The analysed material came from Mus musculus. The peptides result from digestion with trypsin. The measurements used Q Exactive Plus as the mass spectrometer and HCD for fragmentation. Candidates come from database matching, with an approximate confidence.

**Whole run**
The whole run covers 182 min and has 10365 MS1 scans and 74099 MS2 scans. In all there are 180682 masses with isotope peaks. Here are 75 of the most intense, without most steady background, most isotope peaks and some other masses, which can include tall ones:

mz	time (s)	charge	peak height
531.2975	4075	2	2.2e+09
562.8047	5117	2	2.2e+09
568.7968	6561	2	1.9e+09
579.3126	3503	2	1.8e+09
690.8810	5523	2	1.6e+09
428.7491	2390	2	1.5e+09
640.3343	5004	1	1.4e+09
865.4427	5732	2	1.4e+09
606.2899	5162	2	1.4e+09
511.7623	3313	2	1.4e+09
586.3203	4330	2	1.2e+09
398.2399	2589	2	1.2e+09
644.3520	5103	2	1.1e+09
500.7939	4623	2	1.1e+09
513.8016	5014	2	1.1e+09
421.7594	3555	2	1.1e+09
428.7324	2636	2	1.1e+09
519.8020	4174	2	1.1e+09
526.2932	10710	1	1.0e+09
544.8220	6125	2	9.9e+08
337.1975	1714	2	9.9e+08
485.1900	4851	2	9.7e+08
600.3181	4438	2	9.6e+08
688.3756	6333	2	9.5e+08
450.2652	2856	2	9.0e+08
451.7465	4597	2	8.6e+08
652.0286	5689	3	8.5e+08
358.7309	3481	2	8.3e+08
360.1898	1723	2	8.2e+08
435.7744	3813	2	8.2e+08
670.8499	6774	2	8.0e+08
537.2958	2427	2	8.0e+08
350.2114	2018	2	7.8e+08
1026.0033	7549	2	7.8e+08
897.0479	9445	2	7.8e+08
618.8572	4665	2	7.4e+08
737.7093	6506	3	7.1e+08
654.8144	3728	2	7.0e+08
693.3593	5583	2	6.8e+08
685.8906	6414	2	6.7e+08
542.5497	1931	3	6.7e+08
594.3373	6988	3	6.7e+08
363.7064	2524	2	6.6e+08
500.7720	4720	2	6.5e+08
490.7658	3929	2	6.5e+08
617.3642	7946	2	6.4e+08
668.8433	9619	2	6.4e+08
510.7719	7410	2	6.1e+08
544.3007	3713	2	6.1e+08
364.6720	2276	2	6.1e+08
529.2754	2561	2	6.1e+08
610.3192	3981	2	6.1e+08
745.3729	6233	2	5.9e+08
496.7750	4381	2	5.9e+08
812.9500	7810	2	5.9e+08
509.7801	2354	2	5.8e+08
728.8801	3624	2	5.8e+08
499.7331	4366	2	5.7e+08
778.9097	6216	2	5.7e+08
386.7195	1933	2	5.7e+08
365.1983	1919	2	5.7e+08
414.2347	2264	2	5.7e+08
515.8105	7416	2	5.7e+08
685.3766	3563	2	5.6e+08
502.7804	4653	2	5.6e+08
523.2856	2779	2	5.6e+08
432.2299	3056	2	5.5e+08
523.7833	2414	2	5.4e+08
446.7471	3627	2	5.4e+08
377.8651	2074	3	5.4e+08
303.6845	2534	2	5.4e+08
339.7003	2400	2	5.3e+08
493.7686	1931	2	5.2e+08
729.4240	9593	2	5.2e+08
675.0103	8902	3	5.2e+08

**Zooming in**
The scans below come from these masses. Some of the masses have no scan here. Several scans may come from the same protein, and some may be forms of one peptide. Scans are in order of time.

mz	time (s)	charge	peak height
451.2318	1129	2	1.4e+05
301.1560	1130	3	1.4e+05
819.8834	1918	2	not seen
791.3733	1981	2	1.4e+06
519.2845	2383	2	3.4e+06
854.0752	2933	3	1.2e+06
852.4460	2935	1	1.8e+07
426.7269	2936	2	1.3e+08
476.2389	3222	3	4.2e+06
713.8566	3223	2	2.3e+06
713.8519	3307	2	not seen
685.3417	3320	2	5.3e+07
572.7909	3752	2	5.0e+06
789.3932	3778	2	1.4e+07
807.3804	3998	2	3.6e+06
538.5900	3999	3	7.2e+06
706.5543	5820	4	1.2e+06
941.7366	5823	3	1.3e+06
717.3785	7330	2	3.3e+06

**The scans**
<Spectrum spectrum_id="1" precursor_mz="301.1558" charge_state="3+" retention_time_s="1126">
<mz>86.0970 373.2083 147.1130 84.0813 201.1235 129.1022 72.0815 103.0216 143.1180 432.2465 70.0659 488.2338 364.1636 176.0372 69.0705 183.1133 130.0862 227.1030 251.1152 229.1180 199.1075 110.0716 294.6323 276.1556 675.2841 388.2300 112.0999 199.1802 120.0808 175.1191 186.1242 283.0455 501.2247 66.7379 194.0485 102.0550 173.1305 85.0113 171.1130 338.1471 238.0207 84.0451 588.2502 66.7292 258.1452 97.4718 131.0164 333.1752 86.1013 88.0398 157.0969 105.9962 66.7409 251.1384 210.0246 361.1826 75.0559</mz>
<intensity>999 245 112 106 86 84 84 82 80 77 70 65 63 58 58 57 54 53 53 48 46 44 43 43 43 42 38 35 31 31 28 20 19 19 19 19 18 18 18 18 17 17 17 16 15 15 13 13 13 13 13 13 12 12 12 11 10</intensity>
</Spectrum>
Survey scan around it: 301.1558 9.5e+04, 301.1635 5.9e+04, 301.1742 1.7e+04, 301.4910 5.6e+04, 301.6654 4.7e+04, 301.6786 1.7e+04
Peptide: IISSHGC[+57.0215]K
Reliability: 0.99
Peak annotations:
* 84.0813 = imm. K-NH3
* 86.0970 = imm. L/I
* 110.0716 = imm. H
* 129.1022 = y1-H2O
* 130.0862 = y1-NH3
* 147.1130 = y1
* 183.1133 = internal IS-H2O
* 199.1802 = a2
* 201.1235 = internal IS
* 251.1152 = y4++
* 294.6323 = y5++
* 338.1471 = y6++
* 364.1636 = y3
* 501.2247 = y4
* 588.2502 = y5
* 675.2841 = y6

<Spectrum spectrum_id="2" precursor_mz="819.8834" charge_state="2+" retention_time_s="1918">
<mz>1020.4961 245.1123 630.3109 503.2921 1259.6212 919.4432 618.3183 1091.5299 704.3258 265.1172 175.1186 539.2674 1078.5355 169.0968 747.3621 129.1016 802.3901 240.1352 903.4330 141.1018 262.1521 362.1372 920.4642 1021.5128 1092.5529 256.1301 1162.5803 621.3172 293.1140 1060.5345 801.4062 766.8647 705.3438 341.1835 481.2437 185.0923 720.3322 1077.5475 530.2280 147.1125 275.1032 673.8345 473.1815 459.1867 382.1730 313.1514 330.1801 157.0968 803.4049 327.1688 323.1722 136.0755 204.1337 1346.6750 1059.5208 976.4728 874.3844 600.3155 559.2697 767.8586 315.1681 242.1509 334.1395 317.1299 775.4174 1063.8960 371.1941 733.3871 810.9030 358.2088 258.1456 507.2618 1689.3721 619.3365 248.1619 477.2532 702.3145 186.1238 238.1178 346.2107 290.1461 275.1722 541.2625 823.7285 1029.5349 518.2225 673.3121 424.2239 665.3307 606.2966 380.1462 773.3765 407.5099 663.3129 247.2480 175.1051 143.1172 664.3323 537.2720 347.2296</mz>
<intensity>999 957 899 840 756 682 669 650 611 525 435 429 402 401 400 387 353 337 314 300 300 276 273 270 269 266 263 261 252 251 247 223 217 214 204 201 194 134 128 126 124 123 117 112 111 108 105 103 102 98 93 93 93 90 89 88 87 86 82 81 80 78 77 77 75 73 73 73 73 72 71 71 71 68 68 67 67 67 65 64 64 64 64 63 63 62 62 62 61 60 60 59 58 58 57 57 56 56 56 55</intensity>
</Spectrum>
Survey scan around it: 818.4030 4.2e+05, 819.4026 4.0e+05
Peptide: EYSPAATTAENGGGK[+58.0055]K
Reliability: 0.70
Alternative assignments: another sequence or form (confidence 0.30)
Peak annotations:
* 129.1016 = y1-H2O
* 136.0755 = imm. Y
* 147.1125 = y1
* 238.1178 = internal SPA-H2O
* 240.1352 = internal PAA
* 256.1301 = internal SPA
* 265.1172 = a2
* 275.1032 = b2-H2O
* 293.1140 = b2
* 327.1688 = internal SPAA
* 341.1835 = internal PAAT
* 362.1372 = b3-H2O
* 380.1462 = b3
* 459.1867 = b4-H2O
* 530.2280 = b5-H2O
* 537.2720 = y11-H2O++
* 618.3183 = y6
* 621.3172 = y13-H2O++
* 630.3109 = y13++
* 665.3307 = y14-NH3++
* 673.8345 = y14++
* 702.3145 = b7-H2O
* 720.3322 = b7
* 747.3621 = y7
* 874.3844 = b9-H2O
* 919.4432 = y9
* 1020.4961 = y10
* 1091.5299 = y11
* 1162.5803 = y12
* 1259.6212 = y13
* 1346.6750 = y14

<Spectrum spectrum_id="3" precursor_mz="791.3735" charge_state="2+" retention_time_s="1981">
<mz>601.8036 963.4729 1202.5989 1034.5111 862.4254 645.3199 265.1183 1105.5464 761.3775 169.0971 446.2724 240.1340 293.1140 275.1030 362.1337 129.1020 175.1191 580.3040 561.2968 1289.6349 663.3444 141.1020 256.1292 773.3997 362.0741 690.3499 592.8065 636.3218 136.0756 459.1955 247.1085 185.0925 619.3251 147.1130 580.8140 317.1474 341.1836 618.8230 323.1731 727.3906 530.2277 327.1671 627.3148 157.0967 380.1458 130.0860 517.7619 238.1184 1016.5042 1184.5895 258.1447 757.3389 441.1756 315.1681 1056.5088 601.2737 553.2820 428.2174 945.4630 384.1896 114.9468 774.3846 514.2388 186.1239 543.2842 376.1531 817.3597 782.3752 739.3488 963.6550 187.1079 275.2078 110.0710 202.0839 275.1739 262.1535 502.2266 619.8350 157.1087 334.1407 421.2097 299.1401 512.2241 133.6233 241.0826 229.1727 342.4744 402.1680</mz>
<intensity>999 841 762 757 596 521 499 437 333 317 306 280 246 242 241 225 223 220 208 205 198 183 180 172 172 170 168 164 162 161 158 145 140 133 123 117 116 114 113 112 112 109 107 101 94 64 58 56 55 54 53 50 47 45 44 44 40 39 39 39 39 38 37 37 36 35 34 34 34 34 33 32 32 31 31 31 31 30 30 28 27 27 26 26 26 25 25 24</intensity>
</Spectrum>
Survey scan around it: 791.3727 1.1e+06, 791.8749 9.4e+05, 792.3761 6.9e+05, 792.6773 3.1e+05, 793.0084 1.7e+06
Peptide: EYSPAATTAEN[+0.9840]GGGKK
Reliability: 0.99
Peak annotations:
* 129.1020 = y1-H2O
* 130.0860 = y1-NH3
* 136.0756 = imm. Y
* 141.1020 = internal PA-CO
* 147.1130 = y1
* 157.0967 = internal SP-CO
* 169.0971 = internal PA
* 185.0925 = internal SP
* 186.1239 = internal GK
* 238.1184 = internal SPA-H2O
* 240.1340 = internal PAA
* 256.1292 = internal SPA
* 265.1183 = a2
* 275.1030 = b2-H2O
* 275.2078 = y2
* 293.1140 = b2
* 327.1671 = internal SPAA
* 341.1836 = internal PAAT
* 362.1337 = b3-H2O
* 380.1458 = b3
* 446.2724 = y5
* 517.7619 = y11++
* 530.2277 = b5-H2O
* 553.2820 = y12++
* 561.2968 = y6
* 601.8036 = y13++
* 636.3218 = y14-H2O++
* 645.3199 = y14++
* 761.3775 = y8
* 782.3752 = parent-H2O++
* 862.4254 = y9
* 945.4630 = y10-H2O
* 963.4729 = y10
* 1016.5042 = y11-H2O
* 1034.5111 = y11
* 1105.5464 = y12
* 1184.5895 = y13-H2O
* 1202.5989 = y13
* 1289.6349 = y14

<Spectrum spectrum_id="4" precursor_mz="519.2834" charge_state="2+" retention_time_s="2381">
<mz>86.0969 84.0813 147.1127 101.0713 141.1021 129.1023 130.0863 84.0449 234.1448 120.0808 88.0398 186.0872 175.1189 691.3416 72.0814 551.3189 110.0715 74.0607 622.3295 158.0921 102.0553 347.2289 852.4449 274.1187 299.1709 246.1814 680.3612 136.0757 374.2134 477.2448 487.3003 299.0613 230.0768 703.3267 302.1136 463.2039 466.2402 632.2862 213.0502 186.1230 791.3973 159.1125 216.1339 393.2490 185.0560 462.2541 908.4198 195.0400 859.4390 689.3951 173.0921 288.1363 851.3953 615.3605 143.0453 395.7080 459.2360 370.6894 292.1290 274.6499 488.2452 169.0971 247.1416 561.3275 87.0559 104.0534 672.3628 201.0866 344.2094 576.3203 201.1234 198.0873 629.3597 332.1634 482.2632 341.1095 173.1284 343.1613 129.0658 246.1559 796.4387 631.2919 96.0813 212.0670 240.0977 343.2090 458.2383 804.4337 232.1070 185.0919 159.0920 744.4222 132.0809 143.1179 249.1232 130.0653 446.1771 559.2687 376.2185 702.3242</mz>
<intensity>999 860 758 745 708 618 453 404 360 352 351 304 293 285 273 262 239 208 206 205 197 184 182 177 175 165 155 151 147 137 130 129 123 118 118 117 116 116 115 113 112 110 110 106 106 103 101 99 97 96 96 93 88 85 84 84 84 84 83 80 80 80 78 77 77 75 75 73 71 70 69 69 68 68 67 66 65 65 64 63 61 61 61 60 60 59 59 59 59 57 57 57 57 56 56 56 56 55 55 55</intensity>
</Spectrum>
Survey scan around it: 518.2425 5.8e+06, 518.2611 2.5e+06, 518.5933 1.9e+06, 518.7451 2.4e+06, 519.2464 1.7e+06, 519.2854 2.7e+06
Peptide: [+57.0215]-KYQVDLSK
Reliability: 0.55
Alternative assignments: K[+57.0215]YQVDLSK (confidence 0.30)
Localization is not certain.
Peak annotations (best match):
* 72.0814 = imm. V
* 84.0449 = imm. Q-NH3
* 84.0813 = imm. K-NH3
* 86.0969 = imm. L/I
* 88.0398 = imm. D
* 101.0713 = imm. Q
* 129.1023 = y1-H2O
* 130.0863 = y1-NH3
* 136.0757 = imm. Y
* 147.1127 = y1
* 186.1230 = b1
* 216.1339 = y2-H2O
* 234.1448 = y2
* 332.1634 = b2-NH3
* 343.1613 = internal QVD
* 347.2289 = y3
* 459.2360 = b3-H2O
* 462.2541 = y4
* 477.2448 = b3
* 561.3275 = y5
* 576.3203 = b4
* 672.3628 = y6-NH3
* 689.3951 = y6
* 691.3416 = b5
* 804.4337 = b6
* 852.4449 = y7

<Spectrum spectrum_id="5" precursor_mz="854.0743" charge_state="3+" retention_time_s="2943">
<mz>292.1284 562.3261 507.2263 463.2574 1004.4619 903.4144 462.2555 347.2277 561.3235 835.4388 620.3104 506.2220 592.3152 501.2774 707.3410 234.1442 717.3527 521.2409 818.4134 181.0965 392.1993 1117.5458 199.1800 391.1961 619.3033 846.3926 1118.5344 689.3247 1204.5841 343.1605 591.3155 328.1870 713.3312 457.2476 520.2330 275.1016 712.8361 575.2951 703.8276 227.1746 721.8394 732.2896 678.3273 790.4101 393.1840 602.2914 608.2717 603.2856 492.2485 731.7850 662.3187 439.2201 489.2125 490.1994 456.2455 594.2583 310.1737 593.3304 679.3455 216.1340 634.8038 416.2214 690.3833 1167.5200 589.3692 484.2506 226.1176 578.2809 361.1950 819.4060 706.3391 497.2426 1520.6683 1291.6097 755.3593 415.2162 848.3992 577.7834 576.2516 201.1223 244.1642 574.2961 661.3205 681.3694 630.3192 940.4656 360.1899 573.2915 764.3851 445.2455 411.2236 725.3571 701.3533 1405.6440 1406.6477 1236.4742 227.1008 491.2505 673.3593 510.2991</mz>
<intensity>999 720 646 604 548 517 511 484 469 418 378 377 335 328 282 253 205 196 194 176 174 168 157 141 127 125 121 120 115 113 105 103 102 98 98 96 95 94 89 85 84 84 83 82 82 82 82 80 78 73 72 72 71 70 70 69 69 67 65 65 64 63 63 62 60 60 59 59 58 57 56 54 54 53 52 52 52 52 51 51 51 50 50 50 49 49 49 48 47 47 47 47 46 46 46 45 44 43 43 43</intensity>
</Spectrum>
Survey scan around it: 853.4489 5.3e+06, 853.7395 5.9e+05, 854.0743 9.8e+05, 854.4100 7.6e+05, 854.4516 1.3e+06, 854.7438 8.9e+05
Peptide: IISSHGC[+57.0215]K[+58.0055]VDNSSLTGESEPQTR
Reliability: 0.70
Alternative assignments: another sequence or form (confidence 0.30)
Peak annotations:
* 199.1800 = a2
* 227.1746 = b2
* 484.2506 = y4-NH3
* 501.2774 = y4
* 578.2809 = b10++
* 630.3192 = y5
* 717.3527 = y6
* 846.3926 = y7
* 848.3992 = parent-NH3+++
* 903.4144 = y8
* 1004.4619 = y9
* 1117.5458 = y10
* 1167.5200 = y21++
* 1204.5841 = y11
* 1291.6097 = y12
* 1405.6440 = y13
* 1406.6477 = y13 13C
* 1520.6683 = y14

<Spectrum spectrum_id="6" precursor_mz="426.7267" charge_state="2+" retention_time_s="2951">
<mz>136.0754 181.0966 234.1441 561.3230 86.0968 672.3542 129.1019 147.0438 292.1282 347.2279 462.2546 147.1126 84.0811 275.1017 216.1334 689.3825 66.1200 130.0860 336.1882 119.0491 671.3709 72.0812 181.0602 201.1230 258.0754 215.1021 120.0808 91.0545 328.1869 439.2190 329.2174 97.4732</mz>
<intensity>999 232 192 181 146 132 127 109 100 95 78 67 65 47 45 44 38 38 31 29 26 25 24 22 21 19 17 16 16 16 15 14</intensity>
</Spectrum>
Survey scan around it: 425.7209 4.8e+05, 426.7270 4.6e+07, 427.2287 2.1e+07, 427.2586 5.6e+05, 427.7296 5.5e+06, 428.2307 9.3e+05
Peptide: YQVDLSK
Reliability: 0.99
Peak annotations:
* 72.0812 = imm. V
* 84.0811 = imm. K-NH3
* 86.0968 = imm. L/I
* 129.1019 = y1-H2O
* 130.0860 = y1-NH3
* 136.0754 = imm. Y
* 147.1126 = y1
* 201.1230 = internal LS
* 215.1021 = internal VD
* 216.1334 = y2-H2O
* 234.1441 = y2
* 275.1017 = b2-NH3
* 292.1282 = b2
* 328.1869 = internal VDL
* 329.2174 = y3-H2O
* 336.1882 = y6-H2O++
* 347.2279 = y3
* 462.2546 = y4
* 561.3230 = y5
* 671.3709 = y6-H2O
* 672.3542 = y6-NH3
* 689.3825 = y6

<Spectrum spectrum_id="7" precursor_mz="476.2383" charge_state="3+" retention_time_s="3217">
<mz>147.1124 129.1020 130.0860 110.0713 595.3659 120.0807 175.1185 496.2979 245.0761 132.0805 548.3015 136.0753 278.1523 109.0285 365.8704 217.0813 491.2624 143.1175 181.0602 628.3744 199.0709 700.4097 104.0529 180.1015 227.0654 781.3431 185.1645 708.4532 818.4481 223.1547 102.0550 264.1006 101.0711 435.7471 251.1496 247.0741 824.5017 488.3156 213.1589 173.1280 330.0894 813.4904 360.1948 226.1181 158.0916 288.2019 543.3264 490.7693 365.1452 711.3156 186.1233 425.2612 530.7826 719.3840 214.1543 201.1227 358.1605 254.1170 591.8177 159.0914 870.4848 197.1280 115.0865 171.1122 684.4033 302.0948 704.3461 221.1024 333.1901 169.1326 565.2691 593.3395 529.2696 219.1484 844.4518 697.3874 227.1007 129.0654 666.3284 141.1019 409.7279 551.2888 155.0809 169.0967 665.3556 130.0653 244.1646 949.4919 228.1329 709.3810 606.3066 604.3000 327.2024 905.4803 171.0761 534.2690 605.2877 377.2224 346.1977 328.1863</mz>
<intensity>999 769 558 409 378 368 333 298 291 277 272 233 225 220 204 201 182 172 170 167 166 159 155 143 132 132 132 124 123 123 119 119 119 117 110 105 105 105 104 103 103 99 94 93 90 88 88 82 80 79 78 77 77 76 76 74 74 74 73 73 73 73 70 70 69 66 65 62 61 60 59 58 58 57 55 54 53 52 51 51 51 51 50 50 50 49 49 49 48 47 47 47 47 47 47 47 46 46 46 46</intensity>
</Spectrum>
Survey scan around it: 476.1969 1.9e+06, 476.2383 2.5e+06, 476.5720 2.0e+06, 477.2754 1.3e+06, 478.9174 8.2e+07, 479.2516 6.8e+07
Peptide: EDSPQSH[+57.0215]VLVMK
Reliability: 0.70
Alternative assignments: another sequence or form (confidence 0.30)
Peak annotations:
* 101.0711 = imm. Q
* 102.0550 = a1
* 104.0529 = imm. M
* 110.0713 = imm. H
* 129.1020 = y1-H2O
* 130.0860 = y1-NH3
* 147.1124 = y1
* 217.0813 = a2
* 227.0654 = b2-H2O
* 245.0761 = b2
* 278.1523 = y2
* 360.1948 = y3-NH3
* 365.8704 = y9+++
* 377.2224 = y3
* 435.7471 = y7++
* 490.7693 = y8-H2O++
* 491.2624 = y8-NH3++
* 548.3015 = y9++
* 591.8177 = y10++
* 719.3840 = internal PQSH[+57.0215]VL
* 870.4848 = y7

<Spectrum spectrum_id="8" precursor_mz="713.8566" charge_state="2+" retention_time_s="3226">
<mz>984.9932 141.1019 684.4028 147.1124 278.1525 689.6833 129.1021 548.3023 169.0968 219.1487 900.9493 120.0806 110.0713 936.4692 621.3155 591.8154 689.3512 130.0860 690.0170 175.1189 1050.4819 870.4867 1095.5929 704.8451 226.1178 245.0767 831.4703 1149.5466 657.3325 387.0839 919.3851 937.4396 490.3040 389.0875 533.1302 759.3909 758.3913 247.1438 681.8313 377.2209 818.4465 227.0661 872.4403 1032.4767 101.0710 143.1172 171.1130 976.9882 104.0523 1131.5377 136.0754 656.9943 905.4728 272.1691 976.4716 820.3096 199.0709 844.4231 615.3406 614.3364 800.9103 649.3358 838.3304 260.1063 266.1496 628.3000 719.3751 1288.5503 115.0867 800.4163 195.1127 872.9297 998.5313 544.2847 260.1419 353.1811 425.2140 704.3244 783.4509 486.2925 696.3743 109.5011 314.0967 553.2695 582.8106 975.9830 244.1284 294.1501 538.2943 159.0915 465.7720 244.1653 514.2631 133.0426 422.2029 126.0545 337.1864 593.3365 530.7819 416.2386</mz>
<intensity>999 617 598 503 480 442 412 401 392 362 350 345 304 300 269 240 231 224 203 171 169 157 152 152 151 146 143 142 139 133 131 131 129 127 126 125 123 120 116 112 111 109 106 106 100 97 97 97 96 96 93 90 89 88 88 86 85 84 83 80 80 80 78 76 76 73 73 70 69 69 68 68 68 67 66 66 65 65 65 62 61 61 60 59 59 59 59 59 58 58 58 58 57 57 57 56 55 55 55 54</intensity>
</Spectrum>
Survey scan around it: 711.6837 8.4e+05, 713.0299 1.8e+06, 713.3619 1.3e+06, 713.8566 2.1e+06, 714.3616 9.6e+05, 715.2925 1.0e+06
Peptide: EDSPQSH[+57.0215]VLVMK
Reliability: 0.90
Peak annotations:
* 101.0710 = imm. Q
* 104.0523 = imm. M
* 110.0713 = imm. H
* 129.1021 = y1-H2O
* 130.0860 = y1-NH3
* 147.1124 = y1
* 227.0661 = b2-H2O
* 245.0767 = b2
* 260.1419 = y2-H2O
* 278.1525 = y2
* 314.0967 = b3-H2O
* 377.2209 = y3
* 490.3040 = y4
* 548.3023 = y9++
* 582.8106 = y10-H2O++
* 591.8154 = y10++
* 649.3358 = y11++
* 704.8451 = parent-H2O++
* 783.4509 = y6
* 820.3096 = b7-H2O
* 838.3304 = b7
* 870.4867 = y7
* 919.3851 = b8-H2O
* 998.5313 = y8
* 1032.4767 = b9-H2O
* 1050.4819 = b9
* 1095.5929 = y9
* 1131.5377 = b10-H2O
* 1149.5466 = b10

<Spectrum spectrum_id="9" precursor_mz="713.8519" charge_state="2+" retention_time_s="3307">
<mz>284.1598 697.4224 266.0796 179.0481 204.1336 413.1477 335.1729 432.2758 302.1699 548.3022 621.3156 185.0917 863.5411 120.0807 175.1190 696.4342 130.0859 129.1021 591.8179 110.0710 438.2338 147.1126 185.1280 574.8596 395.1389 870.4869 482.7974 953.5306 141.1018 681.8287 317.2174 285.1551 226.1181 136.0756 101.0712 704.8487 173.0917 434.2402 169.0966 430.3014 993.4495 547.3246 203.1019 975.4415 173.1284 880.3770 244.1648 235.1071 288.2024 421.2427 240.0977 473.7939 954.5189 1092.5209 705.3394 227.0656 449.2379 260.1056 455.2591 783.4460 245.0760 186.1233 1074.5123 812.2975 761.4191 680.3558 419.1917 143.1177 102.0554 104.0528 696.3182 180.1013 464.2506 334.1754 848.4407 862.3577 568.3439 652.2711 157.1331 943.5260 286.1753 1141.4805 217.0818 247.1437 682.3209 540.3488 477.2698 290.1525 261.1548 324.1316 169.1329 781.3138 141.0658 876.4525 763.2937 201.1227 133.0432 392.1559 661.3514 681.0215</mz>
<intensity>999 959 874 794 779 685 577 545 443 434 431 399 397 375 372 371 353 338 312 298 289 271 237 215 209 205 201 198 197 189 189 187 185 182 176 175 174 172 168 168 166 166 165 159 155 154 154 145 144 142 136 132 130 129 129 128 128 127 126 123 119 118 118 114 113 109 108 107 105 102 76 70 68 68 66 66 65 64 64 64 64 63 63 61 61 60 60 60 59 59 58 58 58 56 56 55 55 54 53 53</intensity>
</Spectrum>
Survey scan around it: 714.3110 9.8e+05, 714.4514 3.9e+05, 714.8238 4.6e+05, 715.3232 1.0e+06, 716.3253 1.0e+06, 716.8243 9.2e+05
Same precursor as scan 8. A modification may sit on another residue here, which would move the fragments between the two sites. Shared peaks include scan 8's b2, y1, y6, y7, y9++ and y10++.
Peptide: EDSPQSHVLVM[+57.0215]K
Reliability: 0.60
Alternative assignments: EDSPQSHVLVMK[+57.0215] (confidence 0.10); another sequence or form (confidence 0.30)
Localization is not certain.
Peak annotations (best match):
* 101.0712 = imm. Q
* 102.0554 = a1
* 104.0528 = imm. M
* 110.0710 = imm. H
* 129.1021 = y1-H2O
* 130.0859 = y1-NH3
* 147.1126 = y1
* 217.0818 = a2
* 227.0656 = b2-H2O
* 245.0760 = b2
* 335.1729 = y2
* 434.2402 = y3
* 547.3246 = y4
* 548.3022 = y9++
* 591.8179 = y10++
* 704.8487 = parent-H2O++
* 705.3394 = parent-NH3++
* 763.2937 = b7-H2O
* 781.3138 = b7
* 783.4460 = y6
* 862.3577 = b8-H2O
* 870.4869 = y7
* 880.3770 = b8
* 975.4415 = b9-H2O
* 993.4495 = b9
* 1074.5123 = b10-H2O
* 1092.5209 = b10

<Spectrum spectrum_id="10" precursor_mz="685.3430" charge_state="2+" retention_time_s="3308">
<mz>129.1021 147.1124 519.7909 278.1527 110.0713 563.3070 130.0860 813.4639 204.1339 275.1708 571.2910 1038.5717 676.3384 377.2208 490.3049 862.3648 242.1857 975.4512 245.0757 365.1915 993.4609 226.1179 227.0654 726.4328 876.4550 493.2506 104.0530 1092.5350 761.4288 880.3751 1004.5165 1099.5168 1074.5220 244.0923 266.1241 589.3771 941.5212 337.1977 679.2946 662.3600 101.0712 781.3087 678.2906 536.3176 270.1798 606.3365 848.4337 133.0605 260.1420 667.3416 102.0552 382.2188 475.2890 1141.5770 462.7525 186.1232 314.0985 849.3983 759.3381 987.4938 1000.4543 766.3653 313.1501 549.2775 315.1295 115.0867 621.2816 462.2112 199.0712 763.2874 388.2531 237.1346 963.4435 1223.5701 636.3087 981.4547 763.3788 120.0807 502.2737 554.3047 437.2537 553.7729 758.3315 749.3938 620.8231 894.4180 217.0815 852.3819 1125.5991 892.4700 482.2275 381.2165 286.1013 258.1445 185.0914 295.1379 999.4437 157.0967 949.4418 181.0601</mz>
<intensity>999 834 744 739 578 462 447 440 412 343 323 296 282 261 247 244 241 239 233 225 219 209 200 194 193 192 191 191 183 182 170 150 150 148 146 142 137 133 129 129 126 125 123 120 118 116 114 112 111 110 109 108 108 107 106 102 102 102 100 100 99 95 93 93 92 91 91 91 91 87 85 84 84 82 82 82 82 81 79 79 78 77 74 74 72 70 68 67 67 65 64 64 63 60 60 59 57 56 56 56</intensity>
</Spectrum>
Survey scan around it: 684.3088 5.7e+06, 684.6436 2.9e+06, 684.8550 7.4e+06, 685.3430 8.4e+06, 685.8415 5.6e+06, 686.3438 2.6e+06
Against scan 8, the neutral mass is about 57.03 Da lighter. Shared peaks include scan 8's b2, y1, y2, y3 and y4. Shifted by that mass: that scan's b7 to 781.3087, b9 to 993.4609, b10 to 1092.5350, y6 to 726.4328, y7 to 813.4639.
Peptide: EDSPQSHVLVMK
Reliability: 0.99
Peak annotations:
* 101.0712 = imm. Q
* 102.0552 = a1
* 104.0530 = imm. M
* 110.0713 = imm. H
* 129.1021 = y1-H2O
* 130.0860 = y1-NH3
* 147.1124 = y1
* 157.0967 = internal SP-CO
* 185.0914 = internal SP
* 217.0815 = a2
* 226.1179 = internal PQ
* 227.0654 = b2-H2O
* 237.1346 = internal HV
* 245.0757 = b2
* 260.1420 = y2-H2O
* 278.1527 = y2
* 295.1379 = internal SPQ-H2O
* 313.1501 = internal SPQ
* 314.0985 = b3-H2O
* 377.2208 = y3
* 462.7525 = y8-NH3++
* 490.3049 = y4
* 519.7909 = y9++
* 549.2775 = internal PQSHV
* 554.3047 = y10-H2O++
* 563.3070 = y10++
* 589.3771 = y5
* 620.8231 = y11++
* 662.3600 = internal PQSHVL
* 676.3384 = parent-H2O++
* 726.4328 = y6
* 781.3087 = b7
* 813.4639 = y7
* 852.3819 = a8
* 862.3648 = b8-H2O
* 880.3751 = b8
* 941.5212 = y8
* 975.4512 = b9-H2O
* 993.4609 = b9
* 1038.5717 = y9
* 1074.5220 = b10-H2O
* 1092.5350 = b10
* 1125.5991 = y10
* 1223.5701 = b11

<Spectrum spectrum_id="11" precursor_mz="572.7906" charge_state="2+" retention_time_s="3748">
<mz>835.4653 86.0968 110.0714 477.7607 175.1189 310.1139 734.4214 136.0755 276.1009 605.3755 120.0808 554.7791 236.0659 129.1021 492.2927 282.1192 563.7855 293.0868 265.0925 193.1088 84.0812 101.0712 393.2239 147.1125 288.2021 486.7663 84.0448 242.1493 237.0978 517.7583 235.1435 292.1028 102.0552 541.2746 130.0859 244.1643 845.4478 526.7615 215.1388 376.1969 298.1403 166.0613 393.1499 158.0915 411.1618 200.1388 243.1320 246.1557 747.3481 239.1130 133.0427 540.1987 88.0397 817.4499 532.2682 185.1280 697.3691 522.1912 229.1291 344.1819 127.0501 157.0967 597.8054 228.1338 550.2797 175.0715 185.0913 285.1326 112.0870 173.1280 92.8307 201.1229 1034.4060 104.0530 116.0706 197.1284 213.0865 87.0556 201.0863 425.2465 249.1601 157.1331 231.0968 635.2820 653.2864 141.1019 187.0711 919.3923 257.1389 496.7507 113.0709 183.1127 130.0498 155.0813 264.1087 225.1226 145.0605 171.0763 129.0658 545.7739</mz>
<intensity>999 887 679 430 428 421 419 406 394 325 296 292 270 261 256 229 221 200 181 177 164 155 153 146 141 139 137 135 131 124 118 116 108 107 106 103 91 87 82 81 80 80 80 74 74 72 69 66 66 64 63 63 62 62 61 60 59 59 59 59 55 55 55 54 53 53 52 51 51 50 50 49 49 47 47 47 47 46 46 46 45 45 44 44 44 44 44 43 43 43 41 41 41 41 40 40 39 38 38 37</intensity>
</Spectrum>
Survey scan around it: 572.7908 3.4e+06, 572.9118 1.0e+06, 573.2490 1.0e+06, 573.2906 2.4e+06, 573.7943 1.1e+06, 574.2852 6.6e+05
Peptide: [+57.0215]-DHTEIVFAR
Reliability: 0.65
Alternative assignments: D[+57.0215]HTEIVFAR (confidence 0.15); DH[+57.0215]TEIVFAR (confidence 0.10)
Localization is not certain.
Peak annotations (best match):
* 84.0448 = imm. E-H2O
* 86.0968 = imm. L/I
* 88.0397 = imm. D
* 102.0552 = imm. E
* 110.0714 = imm. H
* 112.0870 = imm. R-NH3
* 120.0808 = imm. F
* 145.0605 = a1
* 158.0915 = y1-NH3
* 175.1189 = y1
* 213.0865 = internal TE-H2O
* 215.1388 = internal EI-CO
* 225.1226 = internal EI-H2O
* 229.1291 = y2-NH3
* 231.0968 = internal TE
* 239.1130 = internal HT
* 243.1320 = internal EI
* 246.1557 = y2
* 282.1192 = a2
* 292.1028 = b2-H2O
* 310.1139 = b2
* 344.1819 = internal TEI
* 376.1969 = y3-NH3
* 393.1499 = b3-H2O
* 393.2239 = y3
* 411.1618 = b3
* 477.7607 = y8-H2O++
* 486.7663 = y8++
* 492.2927 = y4
* 522.1912 = b4-H2O
* 540.1987 = b4
* 563.7855 = parent-H2O++
* 605.3755 = y5
* 635.2820 = b5-H2O
* 653.2864 = b5
* 734.4214 = y6
* 817.4499 = y7-H2O
* 835.4653 = y7

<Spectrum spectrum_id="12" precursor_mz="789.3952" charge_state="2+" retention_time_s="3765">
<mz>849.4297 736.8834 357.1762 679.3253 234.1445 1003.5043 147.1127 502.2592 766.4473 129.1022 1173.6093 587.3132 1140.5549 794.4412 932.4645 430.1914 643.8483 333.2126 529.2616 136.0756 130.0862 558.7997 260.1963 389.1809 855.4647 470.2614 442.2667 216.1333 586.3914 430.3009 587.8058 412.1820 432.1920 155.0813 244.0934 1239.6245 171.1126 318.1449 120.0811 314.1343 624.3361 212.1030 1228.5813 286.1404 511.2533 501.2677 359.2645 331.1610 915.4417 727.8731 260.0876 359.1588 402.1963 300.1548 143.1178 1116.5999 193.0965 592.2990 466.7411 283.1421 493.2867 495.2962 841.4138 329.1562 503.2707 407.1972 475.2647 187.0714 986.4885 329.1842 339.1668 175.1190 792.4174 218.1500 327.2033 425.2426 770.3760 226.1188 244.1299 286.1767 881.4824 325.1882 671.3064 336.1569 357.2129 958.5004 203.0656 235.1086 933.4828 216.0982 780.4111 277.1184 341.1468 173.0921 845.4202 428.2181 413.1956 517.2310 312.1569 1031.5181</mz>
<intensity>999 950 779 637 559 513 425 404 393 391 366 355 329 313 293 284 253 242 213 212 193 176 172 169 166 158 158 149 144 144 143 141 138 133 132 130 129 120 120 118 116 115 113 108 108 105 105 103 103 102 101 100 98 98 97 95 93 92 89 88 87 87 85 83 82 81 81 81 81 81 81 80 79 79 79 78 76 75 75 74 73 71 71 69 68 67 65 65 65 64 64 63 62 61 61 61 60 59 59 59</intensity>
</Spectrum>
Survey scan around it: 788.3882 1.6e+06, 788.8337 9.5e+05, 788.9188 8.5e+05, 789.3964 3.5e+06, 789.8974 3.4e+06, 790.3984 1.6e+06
Peptide: no peptide assigned

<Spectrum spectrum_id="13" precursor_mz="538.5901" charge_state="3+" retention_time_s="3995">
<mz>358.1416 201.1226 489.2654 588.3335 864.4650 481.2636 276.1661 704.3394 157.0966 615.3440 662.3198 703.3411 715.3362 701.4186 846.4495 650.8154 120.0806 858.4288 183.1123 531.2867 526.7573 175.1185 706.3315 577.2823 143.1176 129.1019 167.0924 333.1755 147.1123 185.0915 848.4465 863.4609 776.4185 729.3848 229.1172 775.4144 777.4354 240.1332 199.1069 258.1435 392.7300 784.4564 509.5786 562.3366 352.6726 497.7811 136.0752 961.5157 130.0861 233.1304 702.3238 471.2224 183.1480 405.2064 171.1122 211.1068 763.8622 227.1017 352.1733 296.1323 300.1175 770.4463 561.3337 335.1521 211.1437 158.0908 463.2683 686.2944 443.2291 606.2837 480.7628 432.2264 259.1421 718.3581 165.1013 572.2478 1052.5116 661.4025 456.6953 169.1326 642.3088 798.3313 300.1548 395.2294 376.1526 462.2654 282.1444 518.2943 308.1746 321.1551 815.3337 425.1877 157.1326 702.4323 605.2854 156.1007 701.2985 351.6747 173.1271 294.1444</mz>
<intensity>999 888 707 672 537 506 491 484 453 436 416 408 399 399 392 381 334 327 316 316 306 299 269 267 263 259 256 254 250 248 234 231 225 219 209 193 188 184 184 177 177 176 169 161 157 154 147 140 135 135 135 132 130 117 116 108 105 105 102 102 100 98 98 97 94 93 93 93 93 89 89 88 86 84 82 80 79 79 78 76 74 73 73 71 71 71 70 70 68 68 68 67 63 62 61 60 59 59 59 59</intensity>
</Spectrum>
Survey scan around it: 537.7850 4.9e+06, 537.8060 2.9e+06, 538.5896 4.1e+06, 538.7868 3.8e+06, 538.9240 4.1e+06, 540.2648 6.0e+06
Peptide: SPEFTH[+57.0215]ENPLETR
Reliability: 0.90
Peak annotations:
* 120.0806 = imm. F
* 157.0966 = a2
* 158.0908 = y1-NH3
* 175.1185 = y1
* 185.0915 = b2
* 259.1421 = y2-NH3
* 276.1661 = y2
* 308.1746 = y5++
* 405.2064 = y3
* 509.5786 = y12+++
* 518.2943 = y4
* 526.7573 = y8++
* 572.2478 = internal EFTH[+57.0215]
* 577.2823 = y9++
* 615.3440 = y5
* 642.3088 = y10-NH3++
* 650.8154 = y10++
* 706.3315 = y11-H2O++
* 715.3362 = y11++
* 729.3848 = y6
* 763.8622 = y12++
* 858.4288 = y7
* 1052.5116 = y8

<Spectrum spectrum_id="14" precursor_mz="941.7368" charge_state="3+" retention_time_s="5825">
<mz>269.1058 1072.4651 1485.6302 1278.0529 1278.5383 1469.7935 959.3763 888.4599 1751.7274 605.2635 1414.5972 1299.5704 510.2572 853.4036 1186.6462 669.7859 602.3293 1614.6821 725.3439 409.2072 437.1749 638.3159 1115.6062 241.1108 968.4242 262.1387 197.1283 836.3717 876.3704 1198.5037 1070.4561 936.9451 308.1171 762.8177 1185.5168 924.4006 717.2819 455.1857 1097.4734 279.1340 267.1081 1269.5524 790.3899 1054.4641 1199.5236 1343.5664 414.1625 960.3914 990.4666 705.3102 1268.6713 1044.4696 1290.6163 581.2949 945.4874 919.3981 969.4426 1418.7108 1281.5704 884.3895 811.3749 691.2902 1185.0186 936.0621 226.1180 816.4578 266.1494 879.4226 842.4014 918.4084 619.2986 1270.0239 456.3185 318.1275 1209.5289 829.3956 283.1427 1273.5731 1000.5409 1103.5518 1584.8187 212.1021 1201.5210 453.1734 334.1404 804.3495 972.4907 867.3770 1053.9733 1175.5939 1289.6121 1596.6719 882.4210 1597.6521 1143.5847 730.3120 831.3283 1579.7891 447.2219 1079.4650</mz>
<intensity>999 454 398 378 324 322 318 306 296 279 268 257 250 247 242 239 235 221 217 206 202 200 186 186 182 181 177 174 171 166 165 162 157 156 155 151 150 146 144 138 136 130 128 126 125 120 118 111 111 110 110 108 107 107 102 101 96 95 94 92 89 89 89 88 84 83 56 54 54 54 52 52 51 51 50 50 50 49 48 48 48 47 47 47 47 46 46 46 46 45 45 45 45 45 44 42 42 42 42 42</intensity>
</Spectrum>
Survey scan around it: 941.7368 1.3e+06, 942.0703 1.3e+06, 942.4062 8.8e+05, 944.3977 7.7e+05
Peptide: HMWFDNQIHEADTTEDQSGATFDK
Reliability: 0.99
Peak annotations:
* 241.1108 = a2
* 262.1387 = y2
* 267.1081 = internal HE
* 269.1058 = b2
* 318.1275 = internal MW
* 409.2072 = y3
* 437.1749 = b3-H2O
* 453.1734 = internal HEAD
* 455.1857 = b3
* 510.2572 = y4
* 581.2949 = y5
* 605.2635 = b9++
* 638.3159 = y6
* 669.7859 = b10++
* 705.3102 = b11++
* 717.2819 = b5
* 725.3439 = y7
* 762.8177 = b12++
* 804.3495 = b13-H2O++
* 831.3283 = b6
* 836.3717 = y8-NH3
* 853.4036 = y8
* 867.3770 = y16-H2O++
* 876.3704 = y16++
* 919.3981 = b15-H2O++
* 924.4006 = y17-NH3++
* 936.0621 = parent-NH3+++
* 959.3763 = b7
* 968.4242 = y9
* 1044.4696 = a8
* 1053.9733 = y19++
* 1054.4641 = b8-H2O
* 1072.4651 = b8
* 1079.4650 = y10-H2O
* 1097.4734 = y10
* 1185.0186 = y21++
* 1185.5168 = y21++ 13C
* 1198.5037 = y11
* 1209.5289 = b9
* 1269.5524 = y22-NH3++
* 1278.0529 = y22++
* 1281.5704 = y12-H2O
* 1299.5704 = y12
* 1343.5664 = y23++
* 1414.5972 = y13
* 1485.6302 = y14
* 1596.6719 = y15-H2O
* 1597.6521 = y15-NH3
* 1614.6821 = y15
* 1751.7274 = y16

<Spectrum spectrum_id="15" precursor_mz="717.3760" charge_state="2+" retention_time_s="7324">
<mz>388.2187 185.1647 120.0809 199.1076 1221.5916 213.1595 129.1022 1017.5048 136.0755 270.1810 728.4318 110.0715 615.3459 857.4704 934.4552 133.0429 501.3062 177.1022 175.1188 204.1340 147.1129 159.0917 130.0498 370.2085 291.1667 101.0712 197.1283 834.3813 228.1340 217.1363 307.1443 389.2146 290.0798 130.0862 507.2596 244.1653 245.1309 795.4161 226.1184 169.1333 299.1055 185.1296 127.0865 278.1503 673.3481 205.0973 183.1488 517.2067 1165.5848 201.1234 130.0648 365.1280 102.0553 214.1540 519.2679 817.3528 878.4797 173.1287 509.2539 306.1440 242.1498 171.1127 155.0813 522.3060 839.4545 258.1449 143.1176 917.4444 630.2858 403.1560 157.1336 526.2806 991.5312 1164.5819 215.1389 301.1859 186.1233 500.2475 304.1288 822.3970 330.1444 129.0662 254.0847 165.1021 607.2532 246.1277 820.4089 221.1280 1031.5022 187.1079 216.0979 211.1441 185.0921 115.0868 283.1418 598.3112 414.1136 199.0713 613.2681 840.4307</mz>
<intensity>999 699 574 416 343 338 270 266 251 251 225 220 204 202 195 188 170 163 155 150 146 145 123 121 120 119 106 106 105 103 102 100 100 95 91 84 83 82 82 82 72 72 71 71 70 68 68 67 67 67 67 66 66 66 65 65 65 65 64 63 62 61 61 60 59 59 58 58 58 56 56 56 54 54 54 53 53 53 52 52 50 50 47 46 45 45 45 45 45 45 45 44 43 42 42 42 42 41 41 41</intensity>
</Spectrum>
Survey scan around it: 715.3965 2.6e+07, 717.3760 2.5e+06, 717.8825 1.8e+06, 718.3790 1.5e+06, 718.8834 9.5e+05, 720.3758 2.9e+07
Peptide: VLGFC[+57.0215]Q[+0.9840]LNLPSGK
Reliability: 0.99
Peak annotations:
* 120.0809 = imm. F
* 129.1022 = y1-H2O
* 130.0862 = y1-NH3
* 133.0429 = imm. C(cam)
* 143.1176 = internal LG-CO
* 147.1129 = y1
* 171.1127 = internal LG
* 177.1022 = internal GF-CO
* 183.1488 = internal LP-CO
* 185.0921 = internal PS
* 185.1647 = a2
* 186.1233 = y2-H2O
* 187.1079 = y2-NH3
* 204.1340 = y2
* 205.0973 = internal GF
* 211.1441 = internal LP
* 213.1595 = b2
* 228.1340 = internal LN
* 270.1810 = b3
* 290.0798 = internal C[+57.0215]Q[+0.9840]
* 291.1667 = y3
* 365.1280 = internal GFC[+57.0215]
* 370.2085 = y4-H2O
* 388.2187 = y4
* 500.2475 = y9-H2O++
* 501.3062 = y5
* 509.2539 = y9++
* 517.2067 = internal C[+57.0215]Q[+0.9840]LN
* 615.3459 = y6
* 728.4318 = y7
* 839.4545 = y8-H2O
* 857.4704 = y8
* 1017.5048 = y9
* 1164.5819 = y10
* 1165.5848 = y10 13C
* 1221.5916 = y11

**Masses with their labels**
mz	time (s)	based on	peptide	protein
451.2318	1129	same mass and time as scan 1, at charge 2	IISSHGC[+57.0215]K	Atp1a2
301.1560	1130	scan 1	IISSHGC[+57.0215]K	Atp1a2
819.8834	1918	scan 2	EYSPAATTAENGGGK[+58.0055]K (uncertain)	Atp1a2, if the peptide is right
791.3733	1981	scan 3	EYSPAATTAEN[+0.9840]GGGKK	Atp1a2
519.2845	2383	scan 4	[+57.0215]-KYQVDLSK (site uncertain)	Atp1a2
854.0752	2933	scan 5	IISSHGC[+57.0215]K[+58.0055]VDNSSLTGESEPQTR (uncertain)	Atp1a2, if the peptide is right
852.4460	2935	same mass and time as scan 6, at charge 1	YQVDLSK	Atp1a2
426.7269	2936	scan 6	YQVDLSK	Atp1a2
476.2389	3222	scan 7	EDSPQSH[+57.0215]VLVMK (uncertain)	Atp1a2, if the peptide is right
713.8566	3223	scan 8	EDSPQSH[+57.0215]VLVMK	Atp1a2
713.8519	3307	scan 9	EDSPQSHVLVM[+57.0215]K (uncertain)	Atp1a2, if the peptide is right
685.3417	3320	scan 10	EDSPQSHVLVMK	Atp1a2
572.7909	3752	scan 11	[+57.0215]-DHTEIVFAR (site uncertain)	Atp1a2
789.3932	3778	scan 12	unassigned	-
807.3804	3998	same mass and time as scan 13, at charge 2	SPEFTH[+57.0215]ENPLETR	Atp1a2
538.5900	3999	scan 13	SPEFTH[+57.0215]ENPLETR	Atp1a2
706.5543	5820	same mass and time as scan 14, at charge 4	HMWFDNQIHEADTTEDQSGATFDK	Atp1a2
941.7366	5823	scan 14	HMWFDNQIHEADTTEDQSGATFDK	Atp1a2
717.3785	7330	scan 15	VLGFC[+57.0215]Q[+0.9840]LNLPSGK	Atp1a2

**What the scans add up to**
- Scans 1, 3, 4, 6, 8, 10, 11, 13, 14 and 15: 9 peptides of Sodium/potassium-transporting ATPase subunit alpha-2 (Atp1a2, Q6PIE5). These scans cover residues 8-23, 52-59, 203-210, 226-238, 388-411, 494-505, 549-561 and 681-689 of its 1020 residues. Scans 2, 5, 7 and 9 may belong here too.